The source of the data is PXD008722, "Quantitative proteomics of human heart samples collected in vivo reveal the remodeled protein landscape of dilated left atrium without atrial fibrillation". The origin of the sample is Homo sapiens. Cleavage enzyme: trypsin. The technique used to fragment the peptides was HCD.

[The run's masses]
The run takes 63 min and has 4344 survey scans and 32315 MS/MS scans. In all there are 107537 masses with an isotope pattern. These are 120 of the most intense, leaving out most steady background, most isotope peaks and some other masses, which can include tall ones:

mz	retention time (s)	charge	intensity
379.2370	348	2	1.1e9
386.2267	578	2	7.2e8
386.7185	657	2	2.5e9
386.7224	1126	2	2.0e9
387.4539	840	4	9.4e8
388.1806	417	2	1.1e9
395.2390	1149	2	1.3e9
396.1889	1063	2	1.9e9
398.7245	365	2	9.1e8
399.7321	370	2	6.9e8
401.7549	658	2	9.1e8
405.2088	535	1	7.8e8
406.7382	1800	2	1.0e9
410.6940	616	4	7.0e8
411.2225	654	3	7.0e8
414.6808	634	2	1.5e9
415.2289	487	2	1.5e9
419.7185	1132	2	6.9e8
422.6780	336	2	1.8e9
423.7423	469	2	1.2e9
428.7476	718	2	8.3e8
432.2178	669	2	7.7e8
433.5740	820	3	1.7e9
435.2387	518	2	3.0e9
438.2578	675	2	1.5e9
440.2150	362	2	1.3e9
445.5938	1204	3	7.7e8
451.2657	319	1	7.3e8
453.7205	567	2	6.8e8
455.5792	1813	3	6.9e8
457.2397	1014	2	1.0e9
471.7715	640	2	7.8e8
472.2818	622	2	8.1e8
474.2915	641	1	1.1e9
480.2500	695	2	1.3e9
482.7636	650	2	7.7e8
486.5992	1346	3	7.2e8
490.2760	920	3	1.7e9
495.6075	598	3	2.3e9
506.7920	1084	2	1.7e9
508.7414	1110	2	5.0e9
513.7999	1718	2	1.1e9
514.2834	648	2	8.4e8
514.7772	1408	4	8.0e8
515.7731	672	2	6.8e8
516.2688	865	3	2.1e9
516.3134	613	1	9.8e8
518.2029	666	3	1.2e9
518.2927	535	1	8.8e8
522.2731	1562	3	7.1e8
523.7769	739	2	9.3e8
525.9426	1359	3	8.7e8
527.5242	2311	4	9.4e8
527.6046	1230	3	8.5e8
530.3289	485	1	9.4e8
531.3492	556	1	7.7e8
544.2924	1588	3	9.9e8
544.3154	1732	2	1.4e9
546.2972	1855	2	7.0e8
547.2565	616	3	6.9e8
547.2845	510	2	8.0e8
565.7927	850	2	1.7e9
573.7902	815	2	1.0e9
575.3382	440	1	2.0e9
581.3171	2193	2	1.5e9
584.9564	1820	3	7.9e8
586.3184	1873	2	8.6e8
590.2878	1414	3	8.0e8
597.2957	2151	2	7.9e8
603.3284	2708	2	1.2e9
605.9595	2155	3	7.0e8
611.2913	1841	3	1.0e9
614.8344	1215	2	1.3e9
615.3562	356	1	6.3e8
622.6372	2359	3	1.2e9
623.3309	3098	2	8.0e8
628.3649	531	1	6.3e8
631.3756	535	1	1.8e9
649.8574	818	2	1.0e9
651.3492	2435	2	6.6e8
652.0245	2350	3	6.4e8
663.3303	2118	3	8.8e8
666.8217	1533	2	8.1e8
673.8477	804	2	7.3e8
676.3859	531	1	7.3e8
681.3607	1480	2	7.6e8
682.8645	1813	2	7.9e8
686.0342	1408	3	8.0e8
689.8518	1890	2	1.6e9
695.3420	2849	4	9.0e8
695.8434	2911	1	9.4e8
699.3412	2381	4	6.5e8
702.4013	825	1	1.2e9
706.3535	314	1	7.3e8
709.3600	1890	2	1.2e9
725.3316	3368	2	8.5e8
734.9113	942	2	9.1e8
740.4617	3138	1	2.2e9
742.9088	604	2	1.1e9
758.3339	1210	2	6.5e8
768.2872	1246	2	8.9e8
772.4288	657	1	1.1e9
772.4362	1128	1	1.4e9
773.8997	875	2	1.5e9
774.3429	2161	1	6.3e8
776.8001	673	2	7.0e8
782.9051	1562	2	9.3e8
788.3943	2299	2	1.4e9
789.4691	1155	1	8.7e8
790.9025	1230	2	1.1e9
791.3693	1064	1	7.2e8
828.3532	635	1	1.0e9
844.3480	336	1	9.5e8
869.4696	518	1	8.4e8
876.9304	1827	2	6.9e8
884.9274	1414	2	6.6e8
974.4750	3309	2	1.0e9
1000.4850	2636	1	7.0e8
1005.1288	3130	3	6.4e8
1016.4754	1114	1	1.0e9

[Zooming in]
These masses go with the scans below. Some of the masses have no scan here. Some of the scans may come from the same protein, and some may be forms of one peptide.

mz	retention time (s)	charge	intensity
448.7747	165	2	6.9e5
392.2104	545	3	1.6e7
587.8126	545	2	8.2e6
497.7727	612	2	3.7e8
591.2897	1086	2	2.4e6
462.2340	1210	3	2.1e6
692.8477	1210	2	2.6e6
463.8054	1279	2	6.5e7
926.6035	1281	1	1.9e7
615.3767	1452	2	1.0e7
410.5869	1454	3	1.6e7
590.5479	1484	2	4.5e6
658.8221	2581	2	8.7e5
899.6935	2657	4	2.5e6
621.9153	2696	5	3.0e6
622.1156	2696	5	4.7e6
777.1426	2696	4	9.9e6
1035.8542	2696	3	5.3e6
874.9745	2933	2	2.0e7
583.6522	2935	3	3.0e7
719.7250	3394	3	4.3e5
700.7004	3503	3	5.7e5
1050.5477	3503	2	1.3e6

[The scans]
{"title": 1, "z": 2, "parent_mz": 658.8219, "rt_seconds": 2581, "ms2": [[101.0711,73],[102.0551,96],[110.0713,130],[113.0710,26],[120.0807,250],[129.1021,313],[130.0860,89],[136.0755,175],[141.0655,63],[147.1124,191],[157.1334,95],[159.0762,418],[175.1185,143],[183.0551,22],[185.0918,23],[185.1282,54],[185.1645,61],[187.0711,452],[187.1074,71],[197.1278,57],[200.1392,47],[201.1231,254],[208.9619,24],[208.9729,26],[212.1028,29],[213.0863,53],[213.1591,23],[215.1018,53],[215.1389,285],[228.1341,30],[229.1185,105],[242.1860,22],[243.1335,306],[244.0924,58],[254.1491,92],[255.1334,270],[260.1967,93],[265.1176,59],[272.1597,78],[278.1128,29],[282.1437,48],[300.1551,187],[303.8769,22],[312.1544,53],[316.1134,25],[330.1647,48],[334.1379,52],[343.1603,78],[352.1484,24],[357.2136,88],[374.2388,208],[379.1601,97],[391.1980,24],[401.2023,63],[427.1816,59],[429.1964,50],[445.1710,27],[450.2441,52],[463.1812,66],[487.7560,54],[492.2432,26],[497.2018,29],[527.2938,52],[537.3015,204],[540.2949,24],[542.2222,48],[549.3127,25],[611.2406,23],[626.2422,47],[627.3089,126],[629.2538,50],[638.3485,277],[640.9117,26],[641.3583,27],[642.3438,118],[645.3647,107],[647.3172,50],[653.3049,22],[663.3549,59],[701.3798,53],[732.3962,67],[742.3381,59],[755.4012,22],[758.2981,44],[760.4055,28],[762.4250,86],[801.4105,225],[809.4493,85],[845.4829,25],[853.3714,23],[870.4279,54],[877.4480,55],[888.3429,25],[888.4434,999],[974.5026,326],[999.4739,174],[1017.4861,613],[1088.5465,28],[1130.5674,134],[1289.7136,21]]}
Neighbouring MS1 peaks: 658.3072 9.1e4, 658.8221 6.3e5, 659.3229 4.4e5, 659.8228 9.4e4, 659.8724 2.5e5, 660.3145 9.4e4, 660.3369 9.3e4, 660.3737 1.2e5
Peptide candidates: {"N[Deamidated]ALESYTYNIK": "98%"}
From: Heat shock-related 70 kDa protein 2 (HSPA2, P54652)
Assigned peaks:
m/z 147.1124: y1
m/z 260.1967: y2
m/z 374.2388: y3
m/z 537.3015: y4
m/z 638.3485: y5
m/z 801.4105: y6
m/z 888.4434: y7
m/z 1017.4861: y8
m/z 1130.5674: y9
m/z 187.0711: b2
m/z 300.1551: b3
m/z 429.1964: b4
m/z 129.1021: y1-H2O
m/z 130.0860: y1-NH3
m/z 242.1860: y2-H2O
m/z 357.2136: y3-NH3
m/z 870.4279: y7-H2O
m/z 999.4739: y8-H2O
m/z 282.1437: b3-H2O
m/z 159.0762: a2
m/z 272.1597: a3
m/z 401.2023: a4
m/z 157.1334: AL-CO internal
m/z 185.1282: AL internal
m/z 200.1392: NI-CO internal
m/z 215.1389: LE-CO internal
m/z 228.1341: NI internal
m/z 243.1335: LE internal
m/z 265.1176: YT internal
m/z 278.1128: YN internal
m/z 312.1544: LES-H2O internal
m/z 330.1647: LES internal
m/z 334.1379: SYT-H2O internal
m/z 352.1484: SYT internal
m/z 379.1601: TYN internal
m/z 391.1980: YNI internal
m/z 492.2432: TYNI internal
m/z 542.2222: YTYN internal
m/z 102.0551: imm. E
m/z 136.0755: imm. Y

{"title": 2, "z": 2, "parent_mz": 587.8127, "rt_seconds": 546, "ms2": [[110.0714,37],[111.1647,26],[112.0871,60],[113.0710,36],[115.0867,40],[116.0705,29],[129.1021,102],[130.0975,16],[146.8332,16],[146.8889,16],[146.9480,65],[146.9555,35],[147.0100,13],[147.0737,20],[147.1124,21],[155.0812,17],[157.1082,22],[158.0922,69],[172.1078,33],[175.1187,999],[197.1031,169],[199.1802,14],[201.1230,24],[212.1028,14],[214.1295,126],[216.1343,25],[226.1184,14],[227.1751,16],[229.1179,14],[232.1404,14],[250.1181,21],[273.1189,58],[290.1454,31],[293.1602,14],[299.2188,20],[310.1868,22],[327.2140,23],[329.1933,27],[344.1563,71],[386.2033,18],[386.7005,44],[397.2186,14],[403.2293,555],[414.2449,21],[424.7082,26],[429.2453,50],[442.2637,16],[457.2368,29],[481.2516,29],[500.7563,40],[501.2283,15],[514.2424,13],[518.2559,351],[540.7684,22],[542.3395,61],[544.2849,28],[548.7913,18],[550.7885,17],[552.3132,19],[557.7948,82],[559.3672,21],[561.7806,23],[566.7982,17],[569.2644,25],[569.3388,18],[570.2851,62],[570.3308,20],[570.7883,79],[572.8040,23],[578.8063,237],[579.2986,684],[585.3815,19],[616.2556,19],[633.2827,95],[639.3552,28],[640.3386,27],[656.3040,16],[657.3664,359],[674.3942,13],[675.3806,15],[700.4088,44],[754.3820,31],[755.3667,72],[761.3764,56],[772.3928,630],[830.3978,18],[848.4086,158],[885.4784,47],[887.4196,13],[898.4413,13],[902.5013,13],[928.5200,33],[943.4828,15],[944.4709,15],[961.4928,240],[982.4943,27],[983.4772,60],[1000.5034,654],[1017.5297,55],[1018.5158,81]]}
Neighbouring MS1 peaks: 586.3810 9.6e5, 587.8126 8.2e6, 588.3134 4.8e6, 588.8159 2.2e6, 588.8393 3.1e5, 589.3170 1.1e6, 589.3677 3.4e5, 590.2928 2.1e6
Peptide candidates: {"GRLSKDDIDR": "99%"}
From: Heat shock-related 70 kDa protein 2 (HSPA2, P54652)
Assigned peaks:
m/z 175.1187: y1
m/z 290.1454: y2
m/z 403.2293: y3
m/z 518.2559: y4
m/z 633.2827: y5
m/z 761.3764: y6
m/z 848.4086: y7
m/z 424.7082: y7++
m/z 961.4928: y8
m/z 481.2516: y8++
m/z 214.1295: b2
m/z 327.2140: b3
m/z 414.2449: b4
m/z 542.3395: b5
m/z 657.3664: b6
m/z 772.3928: b7
m/z 386.7005: b7++
m/z 885.4784: b8
m/z 1000.5034: b9
m/z 500.7563: b9++
m/z 157.1082: y1-H2O
m/z 158.0922: y1-NH3
m/z 273.1189: y2-NH3
m/z 386.2033: y3-NH3
m/z 501.2283: y4-NH3
m/z 616.2556: y5-NH3
m/z 830.3978: y7-H2O
m/z 943.4828: y8-H2O
m/z 944.4709: y8-NH3
m/z 550.7885: y9-NH3++
m/z 197.1031: b2-NH3
m/z 310.1868: b3-NH3
m/z 397.2186: b4-NH3
m/z 639.3552: b6-H2O
m/z 640.3386: b6-NH3
m/z 754.3820: b7-H2O
m/z 755.3667: b7-NH3
m/z 982.4943: b9-H2O
m/z 983.4772: b9-NH3
m/z 299.2188: a3
m/z 578.8063: prec-H2O++
m/z 579.2986: prec-NH3++
m/z 201.1230: LS internal
m/z 216.1343: SK internal
m/z 229.1179: DI internal
m/z 112.0871: imm. R-NH3

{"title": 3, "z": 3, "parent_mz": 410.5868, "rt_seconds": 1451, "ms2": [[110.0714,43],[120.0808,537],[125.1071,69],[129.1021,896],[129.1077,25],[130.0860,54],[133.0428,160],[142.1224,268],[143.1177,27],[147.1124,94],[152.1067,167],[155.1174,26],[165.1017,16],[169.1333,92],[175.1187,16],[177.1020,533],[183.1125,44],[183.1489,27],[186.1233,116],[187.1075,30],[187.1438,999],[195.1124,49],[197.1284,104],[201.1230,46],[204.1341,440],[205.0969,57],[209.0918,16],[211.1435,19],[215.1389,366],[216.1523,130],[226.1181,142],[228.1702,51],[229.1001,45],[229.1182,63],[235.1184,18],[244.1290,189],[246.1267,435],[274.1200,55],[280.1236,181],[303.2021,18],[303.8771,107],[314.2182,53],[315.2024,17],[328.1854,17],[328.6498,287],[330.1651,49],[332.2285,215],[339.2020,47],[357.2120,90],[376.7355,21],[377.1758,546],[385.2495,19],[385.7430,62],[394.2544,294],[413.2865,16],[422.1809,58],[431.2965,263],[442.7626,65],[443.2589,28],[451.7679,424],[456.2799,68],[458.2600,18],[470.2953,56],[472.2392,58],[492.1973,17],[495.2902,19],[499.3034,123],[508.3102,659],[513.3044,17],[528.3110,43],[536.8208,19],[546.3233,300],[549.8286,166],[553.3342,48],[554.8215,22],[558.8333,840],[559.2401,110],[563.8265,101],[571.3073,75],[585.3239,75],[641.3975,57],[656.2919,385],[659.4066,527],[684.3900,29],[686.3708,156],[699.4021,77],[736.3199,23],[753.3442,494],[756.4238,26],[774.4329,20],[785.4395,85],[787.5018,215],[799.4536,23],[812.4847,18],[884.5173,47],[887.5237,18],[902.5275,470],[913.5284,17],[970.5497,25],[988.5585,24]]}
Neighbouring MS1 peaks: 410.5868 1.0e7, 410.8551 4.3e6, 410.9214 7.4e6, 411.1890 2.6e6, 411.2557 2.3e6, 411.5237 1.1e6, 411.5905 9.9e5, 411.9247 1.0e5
Peptide candidates: {"LTLDKLDVKGK": "99%"}
From: Phosphoglycerate kinase 1 (PGK1, P00558)
Assigned peaks:
m/z 147.1124: y1
m/z 204.1341: y2
m/z 332.2285: y3
m/z 431.2965: y4
m/z 216.1523: y4++
m/z 546.3233: y5
m/z 659.4066: y6
m/z 787.5018: y7
m/z 394.2544: y7++
m/z 902.5275: y8
m/z 451.7679: y8++
m/z 508.3102: y9++
m/z 558.8333: y10++
m/z 215.1389: b2
m/z 799.4536: b7
m/z 129.1021: y1-H2O
m/z 130.0860: y1-NH3
m/z 186.1233: y2-H2O
m/z 187.1075: y2-NH3
m/z 314.2182: y3-H2O
m/z 315.2024: y3-NH3
m/z 413.2865: y4-H2O
m/z 528.3110: y5-H2O
m/z 641.3975: y6-H2O
m/z 385.2495: y7-H2O++
m/z 385.7430: y7-NH3++
m/z 884.5173: y8-H2O
m/z 442.7626: y8-H2O++
m/z 499.3034: y9-H2O++
m/z 549.8286: y10-H2O++
m/z 197.1284: b2-H2O
m/z 553.3342: b5-H2O
m/z 187.1438: a2
m/z 201.1230: LD-CO internal
m/z 228.1702: VK internal
m/z 229.1182: LD internal
m/z 244.1290: DK internal
m/z 328.1854: LDV internal
m/z 330.1651: TLD internal
m/z 357.2120: LDK internal
m/z 456.2799: KLDV internal
m/z 458.2600: TLDK internal
m/z 470.2953: LDKL internal
m/z 472.2392: DKLD internal
Looks chimeric with: GFC[Carbamidomethyl]LPPHC[Carbamidomethyl]SR (3+, m/z 410.85): y1 175.1187, b2 205.0969, y3 422.1809, y4 559.2401, y5 656.2919, y6 753.3442

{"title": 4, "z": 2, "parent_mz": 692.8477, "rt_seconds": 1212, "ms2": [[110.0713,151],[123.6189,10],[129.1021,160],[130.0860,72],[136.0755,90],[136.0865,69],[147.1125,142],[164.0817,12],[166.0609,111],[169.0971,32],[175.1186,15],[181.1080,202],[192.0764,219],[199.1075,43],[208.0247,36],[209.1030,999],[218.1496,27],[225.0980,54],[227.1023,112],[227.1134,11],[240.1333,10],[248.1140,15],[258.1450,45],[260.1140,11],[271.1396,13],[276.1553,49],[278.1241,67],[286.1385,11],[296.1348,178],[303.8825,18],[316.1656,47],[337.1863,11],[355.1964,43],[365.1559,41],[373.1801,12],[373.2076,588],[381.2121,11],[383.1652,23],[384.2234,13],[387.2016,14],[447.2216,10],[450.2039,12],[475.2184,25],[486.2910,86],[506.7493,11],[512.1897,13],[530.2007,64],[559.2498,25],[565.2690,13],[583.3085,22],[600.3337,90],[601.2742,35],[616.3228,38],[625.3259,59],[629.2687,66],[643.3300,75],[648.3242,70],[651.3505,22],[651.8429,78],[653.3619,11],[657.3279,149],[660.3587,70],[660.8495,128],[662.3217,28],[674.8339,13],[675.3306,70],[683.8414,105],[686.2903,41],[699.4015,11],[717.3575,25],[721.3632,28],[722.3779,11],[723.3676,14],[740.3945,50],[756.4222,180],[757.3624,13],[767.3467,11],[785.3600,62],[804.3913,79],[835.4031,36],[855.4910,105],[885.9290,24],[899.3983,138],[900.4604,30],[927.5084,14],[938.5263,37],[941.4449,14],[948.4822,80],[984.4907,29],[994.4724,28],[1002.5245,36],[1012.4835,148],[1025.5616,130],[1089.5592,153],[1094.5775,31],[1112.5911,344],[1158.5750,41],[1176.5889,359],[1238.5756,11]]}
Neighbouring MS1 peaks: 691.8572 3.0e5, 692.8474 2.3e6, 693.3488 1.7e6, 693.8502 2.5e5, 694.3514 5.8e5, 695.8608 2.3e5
Peptide candidates: {"AHSSM[Oxidation]VGVNLPQ[Deamidated]K": "99%"}
From: Phosphoglycerate kinase 1 (PGK1, P00558)
Assigned peaks:
m/z 147.1125: y1
m/z 276.1553: y2
m/z 373.2076: y3
m/z 486.2910: y4
m/z 600.3337: y5
m/z 699.4015: y6
m/z 756.4222: y7
m/z 855.4910: y8
m/z 1002.5245: y9
m/z 1089.5592: y10
m/z 1176.5889: y11
m/z 657.3279: y12++
m/z 209.1030: b2
m/z 296.1348: b3
m/z 383.1652: b4
m/z 530.2007: b5
m/z 629.2687: b6
m/z 686.2903: b7
m/z 785.3600: b8
m/z 899.3983: b9
m/z 450.2039: b9++
m/z 1012.4835: b10
m/z 506.7493: b10++
m/z 1238.5756: b12
m/z 129.1021: y1-H2O
m/z 130.0860: y1-NH3
m/z 258.1450: y2-H2O
m/z 355.1964: y3-H2O
m/z 583.3085: y5-NH3
m/z 938.5263: y9-CH4SO
m/z 1025.5616: y10-CH4SO
m/z 1112.5911: y11-CH4SO
m/z 1158.5750: y11-H2O
m/z 625.3259: y12-CH4SO++
m/z 648.3242: y12-H2O++
m/z 278.1241: b3-H2O
m/z 365.1559: b4-H2O
m/z 512.1897: b5-H2O
m/z 565.2690: b6-CH4SO
m/z 721.3632: b8-CH4SO
m/z 767.3467: b8-H2O
m/z 835.4031: b9-CH4SO
m/z 948.4822: b10-CH4SO
m/z 994.4724: b10-H2O
m/z 181.1080: a2
m/z 601.2742: a6
m/z 757.3624: a8
m/z 984.4907: a10
m/z 660.8495: prec-CH4SO++
m/z 683.8414: prec-H2O++
m/z 199.1075: PQ[Deamidated]-CO internal
m/z 225.0980: HS internal
m/z 227.1023: PQ[Deamidated] internal
m/z 271.1396: GVN internal
m/z 384.2234: GVNL internal
m/z 110.0713: imm. H

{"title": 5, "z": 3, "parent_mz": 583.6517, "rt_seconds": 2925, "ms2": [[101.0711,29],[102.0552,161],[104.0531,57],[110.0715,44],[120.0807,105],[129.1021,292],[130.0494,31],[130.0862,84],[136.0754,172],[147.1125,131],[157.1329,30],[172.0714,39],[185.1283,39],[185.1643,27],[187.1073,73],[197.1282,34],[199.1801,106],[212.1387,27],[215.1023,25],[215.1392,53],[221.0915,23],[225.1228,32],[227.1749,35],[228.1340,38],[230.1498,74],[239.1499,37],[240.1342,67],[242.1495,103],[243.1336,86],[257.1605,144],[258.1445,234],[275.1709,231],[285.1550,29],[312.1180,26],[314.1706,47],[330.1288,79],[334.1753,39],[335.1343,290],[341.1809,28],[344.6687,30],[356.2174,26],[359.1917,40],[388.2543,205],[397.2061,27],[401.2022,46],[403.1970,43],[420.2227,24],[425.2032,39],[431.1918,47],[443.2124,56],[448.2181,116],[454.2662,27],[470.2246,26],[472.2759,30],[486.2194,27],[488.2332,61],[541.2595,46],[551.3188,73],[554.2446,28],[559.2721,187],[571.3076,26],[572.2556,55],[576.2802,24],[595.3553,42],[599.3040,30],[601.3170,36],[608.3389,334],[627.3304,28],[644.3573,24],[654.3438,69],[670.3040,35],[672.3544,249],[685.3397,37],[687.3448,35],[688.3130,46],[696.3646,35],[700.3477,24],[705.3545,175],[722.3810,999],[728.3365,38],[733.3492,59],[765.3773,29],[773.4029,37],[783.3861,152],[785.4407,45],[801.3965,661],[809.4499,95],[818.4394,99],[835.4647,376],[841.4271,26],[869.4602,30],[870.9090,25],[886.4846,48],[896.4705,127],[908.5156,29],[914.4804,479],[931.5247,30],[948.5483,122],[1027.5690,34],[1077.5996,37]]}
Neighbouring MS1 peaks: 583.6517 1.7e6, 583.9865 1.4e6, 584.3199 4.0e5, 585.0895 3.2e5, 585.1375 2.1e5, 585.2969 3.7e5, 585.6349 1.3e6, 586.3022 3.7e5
Peptide candidates: {"TKEEALELINGYIQK": "99%"}
From: Peptidyl-prolyl cis-trans isomerase NIMA-interacting 1 (PIN1, Q13526)
Assigned peaks:
m/z 147.1125: y1
m/z 275.1709: y2
m/z 388.2543: y3
m/z 551.3188: y4
m/z 608.3389: y5
m/z 722.3810: y6
m/z 835.4647: y7
m/z 948.5483: y8
m/z 1077.5996: y9
m/z 230.1498: b2
m/z 359.1917: b3
m/z 488.2332: b4
m/z 559.2721: b5
m/z 672.3544: b6
m/z 801.3965: b7
m/z 401.2022: b7++
m/z 914.4804: b8
m/z 1027.5690: b9
m/z 571.3076: b10++
m/z 129.1021: y1-H2O
m/z 130.0862: y1-NH3
m/z 257.1605: y2-H2O
m/z 258.1445: y2-NH3
m/z 705.3545: y6-NH3
m/z 818.4394: y7-NH3
m/z 931.5247: y8-NH3
m/z 212.1387: b2-H2O
m/z 341.1809: b3-H2O
m/z 470.2246: b4-H2O
m/z 541.2595: b5-H2O
m/z 654.3438: b6-H2O
m/z 783.3861: b7-H2O
m/z 896.4705: b8-H2O
m/z 644.3573: a6
m/z 773.4029: a7
m/z 886.4846: a8
m/z 157.1329: AL-CO internal
m/z 172.0714: NG internal
m/z 185.1283: AL internal
m/z 199.1801: LI-CO internal
m/z 215.1392: LE-CO internal
m/z 221.0915: GY internal
m/z 225.1228: LE-H2O internal
m/z 227.1749: LI internal
m/z 228.1340: IN internal
m/z 242.1495: IQ internal
m/z 243.1336: LE internal
m/z 285.1550: ING internal
m/z 312.1180: EEA-H2O internal
m/z 314.1706: EAL internal
m/z 330.1288: EEA internal
m/z 334.1753: GYI internal
m/z 335.1343: NGY internal
m/z 356.2174: LEL internal
m/z 443.2124: EEAL internal
m/z 448.2181: INGY internal
m/z 101.0711: imm. Q
m/z 102.0552: imm. E
m/z 136.0754: imm. Y

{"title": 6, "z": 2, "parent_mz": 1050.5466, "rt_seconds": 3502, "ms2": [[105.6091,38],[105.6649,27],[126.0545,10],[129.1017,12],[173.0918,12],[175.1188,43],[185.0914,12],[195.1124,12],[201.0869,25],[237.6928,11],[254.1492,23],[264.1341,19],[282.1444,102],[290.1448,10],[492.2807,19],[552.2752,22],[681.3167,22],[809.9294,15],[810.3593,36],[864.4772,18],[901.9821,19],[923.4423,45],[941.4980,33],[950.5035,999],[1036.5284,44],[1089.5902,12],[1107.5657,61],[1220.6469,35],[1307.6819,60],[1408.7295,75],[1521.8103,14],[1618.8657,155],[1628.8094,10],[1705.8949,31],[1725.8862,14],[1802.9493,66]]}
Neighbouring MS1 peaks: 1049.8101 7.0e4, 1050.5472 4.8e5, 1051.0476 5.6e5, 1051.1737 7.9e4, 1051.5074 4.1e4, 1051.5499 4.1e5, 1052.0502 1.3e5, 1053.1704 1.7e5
Peptide candidates: {"EAPPSPLTSLALLEEYVDR": "99%"}
From: EMILIN-3 (EMILIN3, Q9NT22)
Assigned peaks:
m/z 175.1188: y1
m/z 290.1448: y2
m/z 552.2752: y4
m/z 681.3167: y5
m/z 810.3593: y6
m/z 923.4423: y7
m/z 1036.5284: y8
m/z 1107.5657: y9
m/z 1220.6469: y10
m/z 1307.6819: y11
m/z 1408.7295: y12
m/z 1521.8103: y13
m/z 1618.8657: y14
m/z 809.9294: y14++
m/z 1705.8949: y15
m/z 1802.9493: y16
m/z 901.9821: y16++
m/z 950.5035: y17++
m/z 201.0869: b2
m/z 941.4980: y17-H2O++
m/z 173.0918: a2
m/z 185.0914: PS internal
m/z 195.1124: PP internal
m/z 264.1341: PPS-H2O internal
m/z 282.1444: PPS internal
m/z 492.2807: PPSPL internal

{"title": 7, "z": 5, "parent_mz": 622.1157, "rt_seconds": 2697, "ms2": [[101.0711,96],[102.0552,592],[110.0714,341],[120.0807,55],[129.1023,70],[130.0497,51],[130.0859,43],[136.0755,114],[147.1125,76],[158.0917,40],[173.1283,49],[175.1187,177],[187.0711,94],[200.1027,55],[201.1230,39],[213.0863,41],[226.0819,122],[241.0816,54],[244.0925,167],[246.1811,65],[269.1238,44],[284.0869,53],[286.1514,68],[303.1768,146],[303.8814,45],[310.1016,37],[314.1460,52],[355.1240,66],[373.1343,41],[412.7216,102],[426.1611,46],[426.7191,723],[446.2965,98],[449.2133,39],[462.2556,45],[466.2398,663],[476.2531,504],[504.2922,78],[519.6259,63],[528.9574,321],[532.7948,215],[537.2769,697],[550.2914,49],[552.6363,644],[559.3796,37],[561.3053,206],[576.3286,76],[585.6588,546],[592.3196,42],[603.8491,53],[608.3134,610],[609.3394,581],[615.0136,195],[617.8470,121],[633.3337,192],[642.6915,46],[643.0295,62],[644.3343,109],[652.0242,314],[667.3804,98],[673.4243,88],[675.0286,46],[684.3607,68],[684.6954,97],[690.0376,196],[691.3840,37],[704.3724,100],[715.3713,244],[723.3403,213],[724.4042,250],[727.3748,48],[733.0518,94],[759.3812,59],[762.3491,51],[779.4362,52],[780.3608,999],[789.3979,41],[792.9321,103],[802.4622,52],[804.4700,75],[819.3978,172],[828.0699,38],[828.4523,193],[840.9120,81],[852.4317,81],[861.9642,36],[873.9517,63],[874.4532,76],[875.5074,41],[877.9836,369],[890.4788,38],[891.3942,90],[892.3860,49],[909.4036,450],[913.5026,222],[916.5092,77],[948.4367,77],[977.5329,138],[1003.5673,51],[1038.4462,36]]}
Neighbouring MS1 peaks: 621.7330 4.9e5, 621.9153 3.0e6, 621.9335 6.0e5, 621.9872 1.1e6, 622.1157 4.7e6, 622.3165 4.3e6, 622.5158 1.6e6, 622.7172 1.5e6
Peptide candidates: {"RLSGTEAHVLGLVNHAVAQNEEGDAAYQR via the M+1 peak": "99%"}
From: Enoyl-CoA hydratase domain-containing protein 2, mitochondrial (ECHDC2, Q86YB7)
Assigned peaks:
m/z 175.1187: y1
m/z 303.1768: y2
m/z 466.2398: y3
m/z 537.2769: y4
m/z 608.3134: y5
m/z 723.3403: y6
m/z 780.3608: y7
m/z 909.4036: y8
m/z 1038.4462: y9
m/z 644.3343: b6
m/z 715.3713: b7
m/z 852.4317: b8
m/z 426.7191: b8++
m/z 476.2531: b9++
m/z 532.7948: b10++
m/z 561.3053: b11++
m/z 617.8470: b12++
m/z 667.3804: b13++
m/z 724.4042: b14++
m/z 792.9321: b15++
m/z 528.9574: b15+++
m/z 828.4523: b16++
m/z 552.6363: b16+++
m/z 877.9836: b17++
m/z 585.6588: b17+++
m/z 913.5026: b18++
m/z 609.3394: b18+++
m/z 977.5329: b19++
m/z 652.0242: b19+++
m/z 690.0376: b20+++
m/z 733.0518: b21+++
m/z 158.0917: y1-NH3
m/z 286.1514: y2-NH3
m/z 449.2133: y3-NH3
m/z 762.3491: y7-H2O
m/z 891.3942: y8-H2O
m/z 892.3860: y8-NH3
m/z 173.1283: LS-CO internal
m/z 187.0711: EG internal
m/z 200.1027: AQ internal
m/z 201.1230: LS internal
m/z 226.0819: NE-H2O internal
m/z 244.0925: NE internal
m/z 314.1460: AQN internal
m/z 355.1240: NEE-H2O internal
m/z 373.1343: NEE internal
m/z 101.0711: imm. Q
m/z 102.0552: imm. E
m/z 110.0714: imm. H
m/z 136.0755: imm. Y

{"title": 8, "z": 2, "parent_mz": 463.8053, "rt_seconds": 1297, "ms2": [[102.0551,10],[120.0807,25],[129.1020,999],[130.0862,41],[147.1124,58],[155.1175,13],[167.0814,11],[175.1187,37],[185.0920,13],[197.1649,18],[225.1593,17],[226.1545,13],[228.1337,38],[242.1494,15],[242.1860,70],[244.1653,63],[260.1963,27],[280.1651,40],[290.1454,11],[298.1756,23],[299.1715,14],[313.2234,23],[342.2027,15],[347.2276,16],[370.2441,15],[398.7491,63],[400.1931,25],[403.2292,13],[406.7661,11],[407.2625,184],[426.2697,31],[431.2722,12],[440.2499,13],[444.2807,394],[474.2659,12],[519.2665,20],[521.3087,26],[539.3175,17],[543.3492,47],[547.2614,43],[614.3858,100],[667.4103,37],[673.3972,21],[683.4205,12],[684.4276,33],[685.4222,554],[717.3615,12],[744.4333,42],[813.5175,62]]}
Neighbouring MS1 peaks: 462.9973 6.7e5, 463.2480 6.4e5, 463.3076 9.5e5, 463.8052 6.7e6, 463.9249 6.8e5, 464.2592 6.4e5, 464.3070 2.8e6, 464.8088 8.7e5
Peptide candidates: {"IKAAVPSIK": "99%"}
From: Phosphoglycerate kinase 1 (PGK1, P00558)
Assigned peaks:
m/z 147.1124: y1
m/z 260.1963: y2
m/z 347.2276: y3
m/z 444.2807: y4
m/z 543.3492: y5
m/z 614.3858: y6
m/z 685.4222: y7
m/z 813.5175: y8
m/z 407.2625: y8++
m/z 242.1860: b2
m/z 313.2234: b3
m/z 667.4103: b7
m/z 129.1020: y1-H2O
m/z 130.0862: y1-NH3
m/z 426.2697: y4-H2O
m/z 398.7491: y8-NH3++
m/z 225.1593: b2-NH3
m/z 167.0814: PS-H2O internal
m/z 185.0920: PS internal
m/z 242.1494: AAV internal
m/z 280.1651: PSI-H2O internal
m/z 298.1756: PSI internal
m/z 370.2441: KAAV internal

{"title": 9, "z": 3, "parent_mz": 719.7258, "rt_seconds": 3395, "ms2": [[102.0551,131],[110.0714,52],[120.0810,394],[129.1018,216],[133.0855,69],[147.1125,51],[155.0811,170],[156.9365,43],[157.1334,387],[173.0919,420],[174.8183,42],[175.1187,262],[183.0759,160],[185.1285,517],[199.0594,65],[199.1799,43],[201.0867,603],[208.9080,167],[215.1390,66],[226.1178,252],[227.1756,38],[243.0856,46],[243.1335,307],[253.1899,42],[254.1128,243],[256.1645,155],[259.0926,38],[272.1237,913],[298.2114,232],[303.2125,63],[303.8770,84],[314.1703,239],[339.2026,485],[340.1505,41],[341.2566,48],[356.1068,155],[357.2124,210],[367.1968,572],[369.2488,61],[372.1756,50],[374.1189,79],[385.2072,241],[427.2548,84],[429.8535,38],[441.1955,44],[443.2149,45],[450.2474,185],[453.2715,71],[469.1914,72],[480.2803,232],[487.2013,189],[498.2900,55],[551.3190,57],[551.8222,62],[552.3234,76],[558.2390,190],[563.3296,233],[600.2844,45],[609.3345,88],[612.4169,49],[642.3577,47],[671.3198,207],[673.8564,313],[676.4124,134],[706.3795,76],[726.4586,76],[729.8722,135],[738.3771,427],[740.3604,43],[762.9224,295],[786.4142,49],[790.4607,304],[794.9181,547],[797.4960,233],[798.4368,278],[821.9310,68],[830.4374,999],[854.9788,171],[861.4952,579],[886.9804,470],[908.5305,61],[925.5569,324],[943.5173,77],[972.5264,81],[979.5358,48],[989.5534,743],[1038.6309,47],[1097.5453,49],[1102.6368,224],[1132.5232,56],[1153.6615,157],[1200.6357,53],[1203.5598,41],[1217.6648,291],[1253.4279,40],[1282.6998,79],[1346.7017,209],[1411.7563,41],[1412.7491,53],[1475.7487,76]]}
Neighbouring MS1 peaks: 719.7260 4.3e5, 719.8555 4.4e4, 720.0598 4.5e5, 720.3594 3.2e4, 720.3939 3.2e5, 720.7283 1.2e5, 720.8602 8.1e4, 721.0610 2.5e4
Peptide candidates: {"EAALLALEEDIQANLIM[Oxidation]KR": "99%"}
From: ATPase family gene 2 protein homolog A (AFG2A, Q8NB90)
Assigned peaks:
m/z 175.1187: y1
m/z 303.2125: y2
m/z 450.2474: y3
m/z 563.3296: y4
m/z 676.4124: y5
m/z 790.4607: y6
m/z 861.4952: y7
m/z 989.5534: y8
m/z 1102.6368: y9
m/z 551.8222: y9++
m/z 1217.6648: y10
m/z 609.3345: y10++
m/z 1346.7017: y11
m/z 673.8564: y11++
m/z 1475.7487: y12
m/z 738.3771: y12++
m/z 794.9181: y13++
m/z 830.4374: y14++
m/z 886.9804: y15++
m/z 943.5173: y16++
m/z 201.0867: b2
m/z 272.1237: b3
m/z 385.2072: b4
m/z 498.2900: b5
m/z 612.4169: y5-CH4SO
m/z 726.4586: y6-CH4SO
m/z 797.4960: y7-CH4SO
m/z 925.5569: y8-CH4SO
m/z 972.5264: y8-NH3
m/z 1153.6615: y10-CH4SO
m/z 1200.6357: y10-NH3
m/z 1282.6998: y11-CH4SO
m/z 1411.7563: y12-CH4SO
m/z 706.3795: y12-CH4SO++
m/z 762.9224: y13-CH4SO++
m/z 798.4368: y14-CH4SO++
m/z 821.9310: y14-NH3++
m/z 854.9788: y15-CH4SO++
m/z 183.0759: b2-H2O
m/z 254.1128: b3-H2O
m/z 367.1968: b4-H2O
m/z 480.2803: b5-H2O
m/z 551.3190: b6-H2O
m/z 102.0551: a1
m/z 173.0919: a2
m/z 357.2124: a4
m/z 157.1334: AL-CO internal
m/z 185.1285: AL internal
m/z 199.1799: LL-CO internal
m/z 215.1390: LE-CO internal
m/z 227.1756: LL internal
m/z 243.1335: LE internal
m/z 256.1645: AAL internal
m/z 259.0926: EE internal
m/z 298.2114: ALL internal
m/z 314.1703: ALE internal
m/z 356.1068: EED-H2O internal
m/z 369.2488: AALL internal
m/z 372.1756: LEE internal
m/z 374.1189: EED internal
m/z 427.2548: LALE internal
m/z 443.2149: ALEE internal
m/z 487.2013: LEED internal
m/z 552.3234: y9++ isotope
m/z 1412.7491: y12-CH4SO isotope

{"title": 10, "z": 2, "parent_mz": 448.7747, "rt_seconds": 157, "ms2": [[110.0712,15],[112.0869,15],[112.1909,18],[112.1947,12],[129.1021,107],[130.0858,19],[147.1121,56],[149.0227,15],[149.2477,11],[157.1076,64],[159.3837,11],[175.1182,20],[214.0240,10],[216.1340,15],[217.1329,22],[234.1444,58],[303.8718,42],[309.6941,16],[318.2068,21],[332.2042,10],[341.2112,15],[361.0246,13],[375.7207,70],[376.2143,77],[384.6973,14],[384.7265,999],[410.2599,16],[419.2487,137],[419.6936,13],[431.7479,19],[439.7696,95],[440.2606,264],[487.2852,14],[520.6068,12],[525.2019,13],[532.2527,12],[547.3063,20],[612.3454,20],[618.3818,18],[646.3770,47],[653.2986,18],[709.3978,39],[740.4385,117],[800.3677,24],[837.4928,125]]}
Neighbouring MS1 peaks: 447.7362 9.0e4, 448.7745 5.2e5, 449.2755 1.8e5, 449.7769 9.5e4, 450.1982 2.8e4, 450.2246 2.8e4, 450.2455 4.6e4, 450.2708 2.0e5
Peptide candidates: {"RPRPGVSK": "70%"}
From: Junctophilin-2 (JPH2, Q9BR39), if the peptide is right
Assigned peaks:
m/z 147.1121: y1
m/z 234.1444: y2
m/z 487.2852: y5
m/z 740.4385: y7
m/z 410.2599: b3
m/z 332.2042: b6++
m/z 375.7207: b7++
m/z 129.1021: y1-H2O
m/z 130.0858: y1-NH3
m/z 216.1340: y2-H2O
m/z 547.3063: b5-NH3
m/z 646.3770: b6-NH3
m/z 439.7696: prec-H2O++
m/z 440.2606: prec-NH3++
m/z 112.0869: imm. R-NH3

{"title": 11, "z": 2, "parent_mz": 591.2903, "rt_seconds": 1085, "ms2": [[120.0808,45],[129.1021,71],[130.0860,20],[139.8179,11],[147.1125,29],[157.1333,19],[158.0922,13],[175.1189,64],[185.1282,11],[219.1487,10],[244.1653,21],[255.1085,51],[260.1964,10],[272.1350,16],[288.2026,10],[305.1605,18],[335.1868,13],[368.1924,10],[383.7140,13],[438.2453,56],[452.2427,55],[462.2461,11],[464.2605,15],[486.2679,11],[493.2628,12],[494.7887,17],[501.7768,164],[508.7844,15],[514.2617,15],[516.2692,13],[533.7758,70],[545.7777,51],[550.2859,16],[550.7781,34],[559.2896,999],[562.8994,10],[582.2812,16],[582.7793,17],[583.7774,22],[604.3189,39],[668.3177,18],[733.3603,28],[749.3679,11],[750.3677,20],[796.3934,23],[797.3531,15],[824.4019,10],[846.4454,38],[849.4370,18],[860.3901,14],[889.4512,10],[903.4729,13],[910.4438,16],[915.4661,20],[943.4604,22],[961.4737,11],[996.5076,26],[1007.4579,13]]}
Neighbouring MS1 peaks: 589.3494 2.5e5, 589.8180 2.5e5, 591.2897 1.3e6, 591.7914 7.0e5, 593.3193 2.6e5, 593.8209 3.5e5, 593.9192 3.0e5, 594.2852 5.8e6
Peptide candidates: {"DRLEGM[Oxidation]AAFR": "99%"}
From: Enoyl-CoA hydratase domain-containing protein 2, mitochondrial (ECHDC2, Q86YB7)
Assigned peaks:
m/z 175.1189: y1
m/z 464.2605: y4
m/z 668.3177: y6
m/z 797.3531: y7
m/z 910.4438: y8
m/z 533.7758: y9++
m/z 272.1350: b2
m/z 514.2617: b4
m/z 860.3901: b8
m/z 1007.4579: b9
m/z 158.0922: y1-NH3
m/z 305.1605: y2-NH3
m/z 604.3189: y6-CH4SO
m/z 733.3603: y7-CH4SO
m/z 846.4454: y8-CH4SO
m/z 501.7768: y9-CH4SO++
m/z 255.1085: b2-NH3
m/z 368.1924: b3-NH3
m/z 796.3934: b8-CH4SO
m/z 943.4604: b9-CH4SO
m/z 486.2679: a4
m/z 559.2896: prec-CH4SO++
m/z 582.2812: prec-H2O++
m/z 582.7793: prec-NH3++
m/z 120.0808: imm. F

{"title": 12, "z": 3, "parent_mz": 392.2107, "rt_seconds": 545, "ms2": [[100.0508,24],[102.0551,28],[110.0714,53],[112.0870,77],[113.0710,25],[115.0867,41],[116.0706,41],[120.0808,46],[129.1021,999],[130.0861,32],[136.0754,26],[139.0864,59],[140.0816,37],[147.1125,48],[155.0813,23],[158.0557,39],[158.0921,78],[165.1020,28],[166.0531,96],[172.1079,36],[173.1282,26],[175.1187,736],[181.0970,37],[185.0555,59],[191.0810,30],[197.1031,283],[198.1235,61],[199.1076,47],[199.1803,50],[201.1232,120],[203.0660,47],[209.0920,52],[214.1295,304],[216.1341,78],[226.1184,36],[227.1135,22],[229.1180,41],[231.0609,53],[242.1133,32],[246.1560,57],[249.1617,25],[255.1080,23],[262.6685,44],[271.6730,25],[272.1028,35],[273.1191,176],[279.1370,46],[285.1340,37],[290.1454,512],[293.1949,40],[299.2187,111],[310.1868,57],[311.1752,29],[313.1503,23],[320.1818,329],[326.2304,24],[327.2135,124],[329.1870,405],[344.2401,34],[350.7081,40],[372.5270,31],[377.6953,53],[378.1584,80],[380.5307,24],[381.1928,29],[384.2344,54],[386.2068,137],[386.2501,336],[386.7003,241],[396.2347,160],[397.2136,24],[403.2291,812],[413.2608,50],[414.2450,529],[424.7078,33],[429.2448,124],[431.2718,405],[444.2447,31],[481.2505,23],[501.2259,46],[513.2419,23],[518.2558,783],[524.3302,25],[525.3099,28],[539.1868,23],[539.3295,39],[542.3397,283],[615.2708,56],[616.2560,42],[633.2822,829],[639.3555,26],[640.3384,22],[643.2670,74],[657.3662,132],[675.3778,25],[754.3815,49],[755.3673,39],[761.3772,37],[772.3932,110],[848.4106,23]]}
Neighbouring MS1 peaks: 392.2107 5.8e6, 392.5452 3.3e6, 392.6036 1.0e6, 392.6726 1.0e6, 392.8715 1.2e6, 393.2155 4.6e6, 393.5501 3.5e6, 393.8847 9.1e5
Same neutral mass as scan 2, in a different charge state and at about the same time. Shared peaks include that scan's y2, y3, y4, y5, y6, y7, y7++ and y8++.
Peptide candidates: {"GRLSKDDIDR": "99%"}
From: Heat shock-related 70 kDa protein 2 (HSPA2, P54652)
Assigned peaks:
m/z 175.1187: y1
m/z 290.1454: y2
m/z 403.2291: y3
m/z 518.2558: y4
m/z 633.2822: y5
m/z 761.3772: y6
m/z 381.1928: y6++
m/z 848.4106: y7
m/z 424.7078: y7++
m/z 481.2505: y8++
m/z 214.1295: b2
m/z 327.2135: b3
m/z 414.2450: b4
m/z 542.3397: b5
m/z 271.6730: b5++
m/z 657.3662: b6
m/z 329.1870: b6++
m/z 772.3932: b7
m/z 386.7003: b7++
m/z 158.0921: y1-NH3
m/z 273.1191: y2-NH3
m/z 501.2259: y4-NH3
m/z 615.2708: y5-H2O
m/z 616.2560: y5-NH3
m/z 197.1031: b2-NH3
m/z 310.1868: b3-NH3
m/z 396.2347: b4-H2O
m/z 524.3302: b5-H2O
m/z 525.3099: b5-NH3
m/z 262.6685: b5-H2O++
m/z 639.3555: b6-H2O
m/z 640.3384: b6-NH3
m/z 320.1818: b6-H2O++
m/z 754.3815: b7-H2O
m/z 755.3673: b7-NH3
m/z 377.6953: b7-H2O++
m/z 299.2187: a3
m/z 386.2501: a4
m/z 386.2068: prec-H2O+++
m/z 173.1282: LS-CO internal
m/z 198.1235: SK-H2O internal
m/z 201.1232: LS internal
m/z 203.0660: DD-CO internal
m/z 216.1341: SK internal
m/z 229.1180: DI internal
m/z 231.0609: DD internal
m/z 444.2447: LSKD internal
m/z 112.0870: imm. R-NH3

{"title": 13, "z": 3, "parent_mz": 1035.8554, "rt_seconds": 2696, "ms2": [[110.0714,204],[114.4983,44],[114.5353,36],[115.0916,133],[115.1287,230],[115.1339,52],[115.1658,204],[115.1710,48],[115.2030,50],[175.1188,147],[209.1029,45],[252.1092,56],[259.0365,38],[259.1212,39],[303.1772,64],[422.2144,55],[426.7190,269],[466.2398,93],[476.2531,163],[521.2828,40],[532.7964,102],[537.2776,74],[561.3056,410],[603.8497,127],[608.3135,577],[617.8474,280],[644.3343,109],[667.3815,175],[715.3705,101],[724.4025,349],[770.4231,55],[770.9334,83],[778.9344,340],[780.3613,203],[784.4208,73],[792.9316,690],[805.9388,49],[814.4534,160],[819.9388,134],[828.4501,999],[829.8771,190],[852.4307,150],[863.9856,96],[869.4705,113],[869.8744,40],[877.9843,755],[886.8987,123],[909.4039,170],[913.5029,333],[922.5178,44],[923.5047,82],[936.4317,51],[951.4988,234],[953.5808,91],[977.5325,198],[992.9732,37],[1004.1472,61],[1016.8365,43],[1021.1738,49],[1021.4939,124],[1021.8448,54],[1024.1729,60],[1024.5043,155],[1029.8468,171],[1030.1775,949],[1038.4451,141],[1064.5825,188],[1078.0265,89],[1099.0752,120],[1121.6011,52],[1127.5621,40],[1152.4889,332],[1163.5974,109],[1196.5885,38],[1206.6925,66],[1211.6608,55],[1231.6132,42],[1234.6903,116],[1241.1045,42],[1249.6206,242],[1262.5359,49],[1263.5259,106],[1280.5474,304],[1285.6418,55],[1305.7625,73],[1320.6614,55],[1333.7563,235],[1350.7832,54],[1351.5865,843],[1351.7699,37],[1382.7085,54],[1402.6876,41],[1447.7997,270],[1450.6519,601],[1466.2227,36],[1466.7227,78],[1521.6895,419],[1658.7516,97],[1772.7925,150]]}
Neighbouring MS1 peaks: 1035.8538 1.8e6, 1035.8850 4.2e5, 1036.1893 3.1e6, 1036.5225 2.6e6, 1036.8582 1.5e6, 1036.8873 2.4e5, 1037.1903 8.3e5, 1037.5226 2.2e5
Peptide candidates: {"RLSGTEAHVLGLVNHAVAQNEEGDAAYQR": "99%"}
From: Enoyl-CoA hydratase domain-containing protein 2, mitochondrial (ECHDC2, Q86YB7)
Assigned peaks:
m/z 175.1188: y1
m/z 303.1772: y2
m/z 466.2398: y3
m/z 537.2776: y4
m/z 608.3135: y5
m/z 780.3613: y7
m/z 909.4039: y8
m/z 1038.4451: y9
m/z 1152.4889: y10
m/z 1280.5474: y11
m/z 1351.5865: y12
m/z 1450.6519: y13
m/z 1521.6895: y14
m/z 1658.7516: y15
m/z 829.8771: y15++
m/z 1772.7925: y16
m/z 886.8987: y16++
m/z 936.4317: y17++
m/z 992.9732: y18++
m/z 1021.4939: y19++
m/z 1078.0265: y20++
m/z 1127.5621: y21++
m/z 1231.6132: y23++
m/z 644.3343: b6
m/z 715.3705: b7
m/z 852.4307: b8
m/z 426.7190: b8++
m/z 951.4988: b9
m/z 476.2531: b9++
m/z 1064.5825: b10
m/z 532.7964: b10++
m/z 1121.6011: b11
m/z 561.3056: b11++
m/z 1234.6903: b12
m/z 617.8474: b12++
m/z 1333.7563: b13
m/z 667.3815: b13++
m/z 1447.7997: b14
m/z 724.4025: b14++
m/z 792.9316: b15++
m/z 828.4501: b16++
m/z 877.9843: b17++
m/z 913.5029: b18++
m/z 977.5325: b19++
m/z 1099.0752: b21++
m/z 1163.5974: b22++
m/z 1249.6206: b24++
m/z 1320.6614: b26++
m/z 1466.2227: b28++
m/z 1262.5359: y11-H2O
m/z 1263.5259: y11-NH3
m/z 1466.7227: y28-NH3++
m/z 784.4208: b15-NH3++
m/z 819.9388: b16-NH3++
m/z 869.4705: b17-NH3++
m/z 1241.1045: b24-NH3++
m/z 923.5047: a9
m/z 1206.6925: a12
m/z 1305.7625: a13
m/z 1029.8468: prec-H2O+++
m/z 1030.1775: prec-NH3+++
m/z 209.1029: AH internal
m/z 252.1092: NH internal
m/z 422.2144: VNHA internal
m/z 110.0714: imm. H

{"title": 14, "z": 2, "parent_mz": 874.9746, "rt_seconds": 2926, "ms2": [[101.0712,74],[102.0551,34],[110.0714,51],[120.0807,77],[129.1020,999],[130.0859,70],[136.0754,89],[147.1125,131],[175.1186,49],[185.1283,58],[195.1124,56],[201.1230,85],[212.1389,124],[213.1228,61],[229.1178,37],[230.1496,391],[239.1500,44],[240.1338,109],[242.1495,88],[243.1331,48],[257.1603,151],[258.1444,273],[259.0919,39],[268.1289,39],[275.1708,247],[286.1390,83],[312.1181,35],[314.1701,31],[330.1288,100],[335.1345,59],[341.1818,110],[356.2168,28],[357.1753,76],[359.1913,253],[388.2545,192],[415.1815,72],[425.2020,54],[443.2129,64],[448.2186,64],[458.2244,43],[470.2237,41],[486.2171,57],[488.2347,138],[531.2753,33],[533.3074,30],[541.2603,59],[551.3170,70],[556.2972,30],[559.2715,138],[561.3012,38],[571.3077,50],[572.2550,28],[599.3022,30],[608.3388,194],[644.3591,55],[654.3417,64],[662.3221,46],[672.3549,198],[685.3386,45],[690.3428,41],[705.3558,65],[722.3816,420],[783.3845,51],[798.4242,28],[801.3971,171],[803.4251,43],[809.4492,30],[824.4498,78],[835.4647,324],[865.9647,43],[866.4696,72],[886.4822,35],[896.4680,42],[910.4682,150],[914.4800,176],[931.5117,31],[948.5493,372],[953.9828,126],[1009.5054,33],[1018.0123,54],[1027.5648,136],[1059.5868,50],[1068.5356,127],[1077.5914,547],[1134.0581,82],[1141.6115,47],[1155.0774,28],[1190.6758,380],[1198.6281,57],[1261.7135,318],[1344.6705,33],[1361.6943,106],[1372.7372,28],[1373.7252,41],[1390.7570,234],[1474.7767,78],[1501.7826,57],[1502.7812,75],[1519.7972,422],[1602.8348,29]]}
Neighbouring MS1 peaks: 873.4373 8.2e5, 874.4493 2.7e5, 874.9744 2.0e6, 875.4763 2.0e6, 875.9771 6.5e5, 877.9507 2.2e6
Same neutral mass as scan 5, at another charge and at about the same time. Shared peaks include scan 5's y2, y3, y4, y5, y6, y7, y8 and y9.
Peptide candidates: {"TKEEALELINGYIQK": "99%"}
From: Peptidyl-prolyl cis-trans isomerase NIMA-interacting 1 (PIN1, Q13526)
Assigned peaks:
m/z 147.1125: y1
m/z 275.1708: y2
m/z 388.2545: y3
m/z 551.3170: y4
m/z 608.3388: y5
m/z 722.3816: y6
m/z 835.4647: y7
m/z 948.5493: y8
m/z 1077.5914: y9
m/z 1190.6758: y10
m/z 1261.7135: y11
m/z 1390.7570: y12
m/z 1519.7972: y13
m/z 824.4498: y14++
m/z 230.1496: b2
m/z 359.1913: b3
m/z 488.2347: b4
m/z 559.2715: b5
m/z 672.3549: b6
m/z 801.3971: b7
m/z 914.4800: b8
m/z 1027.5648: b9
m/z 1141.6115: b10
m/z 571.3077: b10++
m/z 1198.6281: b11
m/z 1361.6943: b12
m/z 1474.7767: b13
m/z 1602.8348: b14
m/z 129.1020: y1-H2O
m/z 130.0859: y1-NH3
m/z 257.1603: y2-H2O
m/z 258.1444: y2-NH3
m/z 533.3074: y4-H2O
m/z 705.3558: y6-NH3
m/z 1059.5868: y9-H2O
m/z 1372.7372: y12-H2O
m/z 1373.7252: y12-NH3
m/z 1501.7826: y13-H2O
m/z 1502.7812: y13-NH3
m/z 212.1389: b2-H2O
m/z 213.1228: b2-NH3
m/z 341.1818: b3-H2O
m/z 470.2237: b4-H2O
m/z 541.2603: b5-H2O
m/z 654.3417: b6-H2O
m/z 783.3845: b7-H2O
m/z 896.4680: b8-H2O
m/z 1344.6705: b12-NH3
m/z 531.2753: a5
m/z 644.3591: a6
m/z 886.4822: a8
m/z 865.9647: prec-H2O++
m/z 185.1283: AL internal
m/z 242.1495: IQ internal
m/z 243.1331: LE internal
m/z 259.0919: EE internal
m/z 312.1181: EEA-H2O internal
m/z 314.1701: EAL internal
m/z 330.1288: EEA internal
m/z 335.1345: NGY internal
m/z 356.2168: LEL internal
m/z 443.2129: EEAL internal
m/z 448.2186: INGY internal
m/z 458.2244: KEEA internal
m/z 101.0712: imm. Q
m/z 102.0551: imm. E
m/z 136.0754: imm. Y
m/z 866.4696: prec-H2O++ isotope

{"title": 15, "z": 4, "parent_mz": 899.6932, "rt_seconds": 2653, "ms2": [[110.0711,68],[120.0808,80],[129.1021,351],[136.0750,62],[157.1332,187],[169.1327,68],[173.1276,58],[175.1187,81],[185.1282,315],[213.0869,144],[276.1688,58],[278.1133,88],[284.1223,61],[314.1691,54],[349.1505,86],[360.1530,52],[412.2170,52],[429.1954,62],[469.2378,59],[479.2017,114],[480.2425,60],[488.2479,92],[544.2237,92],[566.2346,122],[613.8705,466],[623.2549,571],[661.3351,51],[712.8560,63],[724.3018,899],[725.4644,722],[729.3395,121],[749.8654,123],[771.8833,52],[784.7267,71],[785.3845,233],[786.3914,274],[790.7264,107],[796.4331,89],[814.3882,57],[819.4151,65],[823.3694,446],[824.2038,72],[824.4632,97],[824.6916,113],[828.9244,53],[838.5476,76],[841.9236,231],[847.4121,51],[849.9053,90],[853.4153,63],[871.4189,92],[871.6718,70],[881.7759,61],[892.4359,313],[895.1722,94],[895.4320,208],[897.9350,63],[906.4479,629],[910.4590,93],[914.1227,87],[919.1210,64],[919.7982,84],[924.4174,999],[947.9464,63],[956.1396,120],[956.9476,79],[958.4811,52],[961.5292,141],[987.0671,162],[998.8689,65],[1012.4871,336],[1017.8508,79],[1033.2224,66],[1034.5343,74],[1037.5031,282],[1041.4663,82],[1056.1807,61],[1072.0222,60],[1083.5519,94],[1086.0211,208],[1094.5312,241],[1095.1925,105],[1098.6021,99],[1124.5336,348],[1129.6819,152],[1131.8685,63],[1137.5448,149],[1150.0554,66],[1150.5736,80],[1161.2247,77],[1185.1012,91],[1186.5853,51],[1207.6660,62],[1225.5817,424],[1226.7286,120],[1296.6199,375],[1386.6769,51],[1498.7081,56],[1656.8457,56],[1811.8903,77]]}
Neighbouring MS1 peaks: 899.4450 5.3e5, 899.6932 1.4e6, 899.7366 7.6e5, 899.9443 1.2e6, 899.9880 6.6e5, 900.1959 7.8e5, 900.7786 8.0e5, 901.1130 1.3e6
Peptide candidates: no confident match

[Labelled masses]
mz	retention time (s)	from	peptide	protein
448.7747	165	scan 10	RPRPGVSK (uncertain)	JPH2, if the peptide is right
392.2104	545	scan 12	GRLSKDDIDR	HSPA2
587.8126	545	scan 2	GRLSKDDIDR	HSPA2
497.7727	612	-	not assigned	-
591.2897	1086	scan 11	DRLEGM[Oxidation]AAFR	ECHDC2
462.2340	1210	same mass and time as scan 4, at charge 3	AHSSM[Oxidation]VGVNLPQ[Deamidated]K	PGK1
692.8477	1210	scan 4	AHSSM[Oxidation]VGVNLPQ[Deamidated]K	PGK1
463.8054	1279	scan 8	IKAAVPSIK	PGK1
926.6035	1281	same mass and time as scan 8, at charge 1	IKAAVPSIK	PGK1
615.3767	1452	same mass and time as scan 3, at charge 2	LTLDKLDVKGK	PGK1
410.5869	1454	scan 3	LTLDKLDVKGK	PGK1
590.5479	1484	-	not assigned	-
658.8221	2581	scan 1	N[Deamidated]ALESYTYNIK	HSPA2
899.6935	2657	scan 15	not assigned	-
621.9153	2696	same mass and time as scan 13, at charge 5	RLSGTEAHVLGLVNHAVAQNEEGDAAYQR	ECHDC2
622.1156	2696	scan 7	RLSGTEAHVLGLVNHAVAQNEEGDAAYQR via the M+1 peak	ECHDC2
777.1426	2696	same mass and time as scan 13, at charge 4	RLSGTEAHVLGLVNHAVAQNEEGDAAYQR	ECHDC2
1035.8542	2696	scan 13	RLSGTEAHVLGLVNHAVAQNEEGDAAYQR	ECHDC2
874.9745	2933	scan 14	TKEEALELINGYIQK	PIN1
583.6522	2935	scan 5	TKEEALELINGYIQK	PIN1
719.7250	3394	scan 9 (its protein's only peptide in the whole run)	EAALLALEEDIQANLIM[Oxidation]KR	AFG2A (rests on one peptide)
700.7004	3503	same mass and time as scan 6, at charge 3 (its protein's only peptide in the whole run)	EAPPSPLTSLALLEEYVDR	EMILIN3 (rests on one peptide)
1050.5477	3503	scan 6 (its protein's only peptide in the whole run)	EAPPSPLTSLALLEEYVDR	EMILIN3 (rests on one peptide)

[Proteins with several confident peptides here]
- Scans 1, 2 and 12: 2 peptides of Heat shock-related 70 kDa protein 2 (HSPA2, P54652). These scans cover residues 511-520 and 543-553 of its 639 residues.
- Scans 3, 4 and 8: 3 peptides of Phosphoglycerate kinase 1 (PGK1, P00558). These scans cover residues 7-17, 40-48 and 172-184 of its 417 residues.
- Scans 7, 11 and 13: 2 peptides of Enoyl-CoA hydratase domain-containing protein 2, mitochondrial (ECHDC2, Q86YB7). These scans cover residues 195-223 and 273-282 of its 292 residues.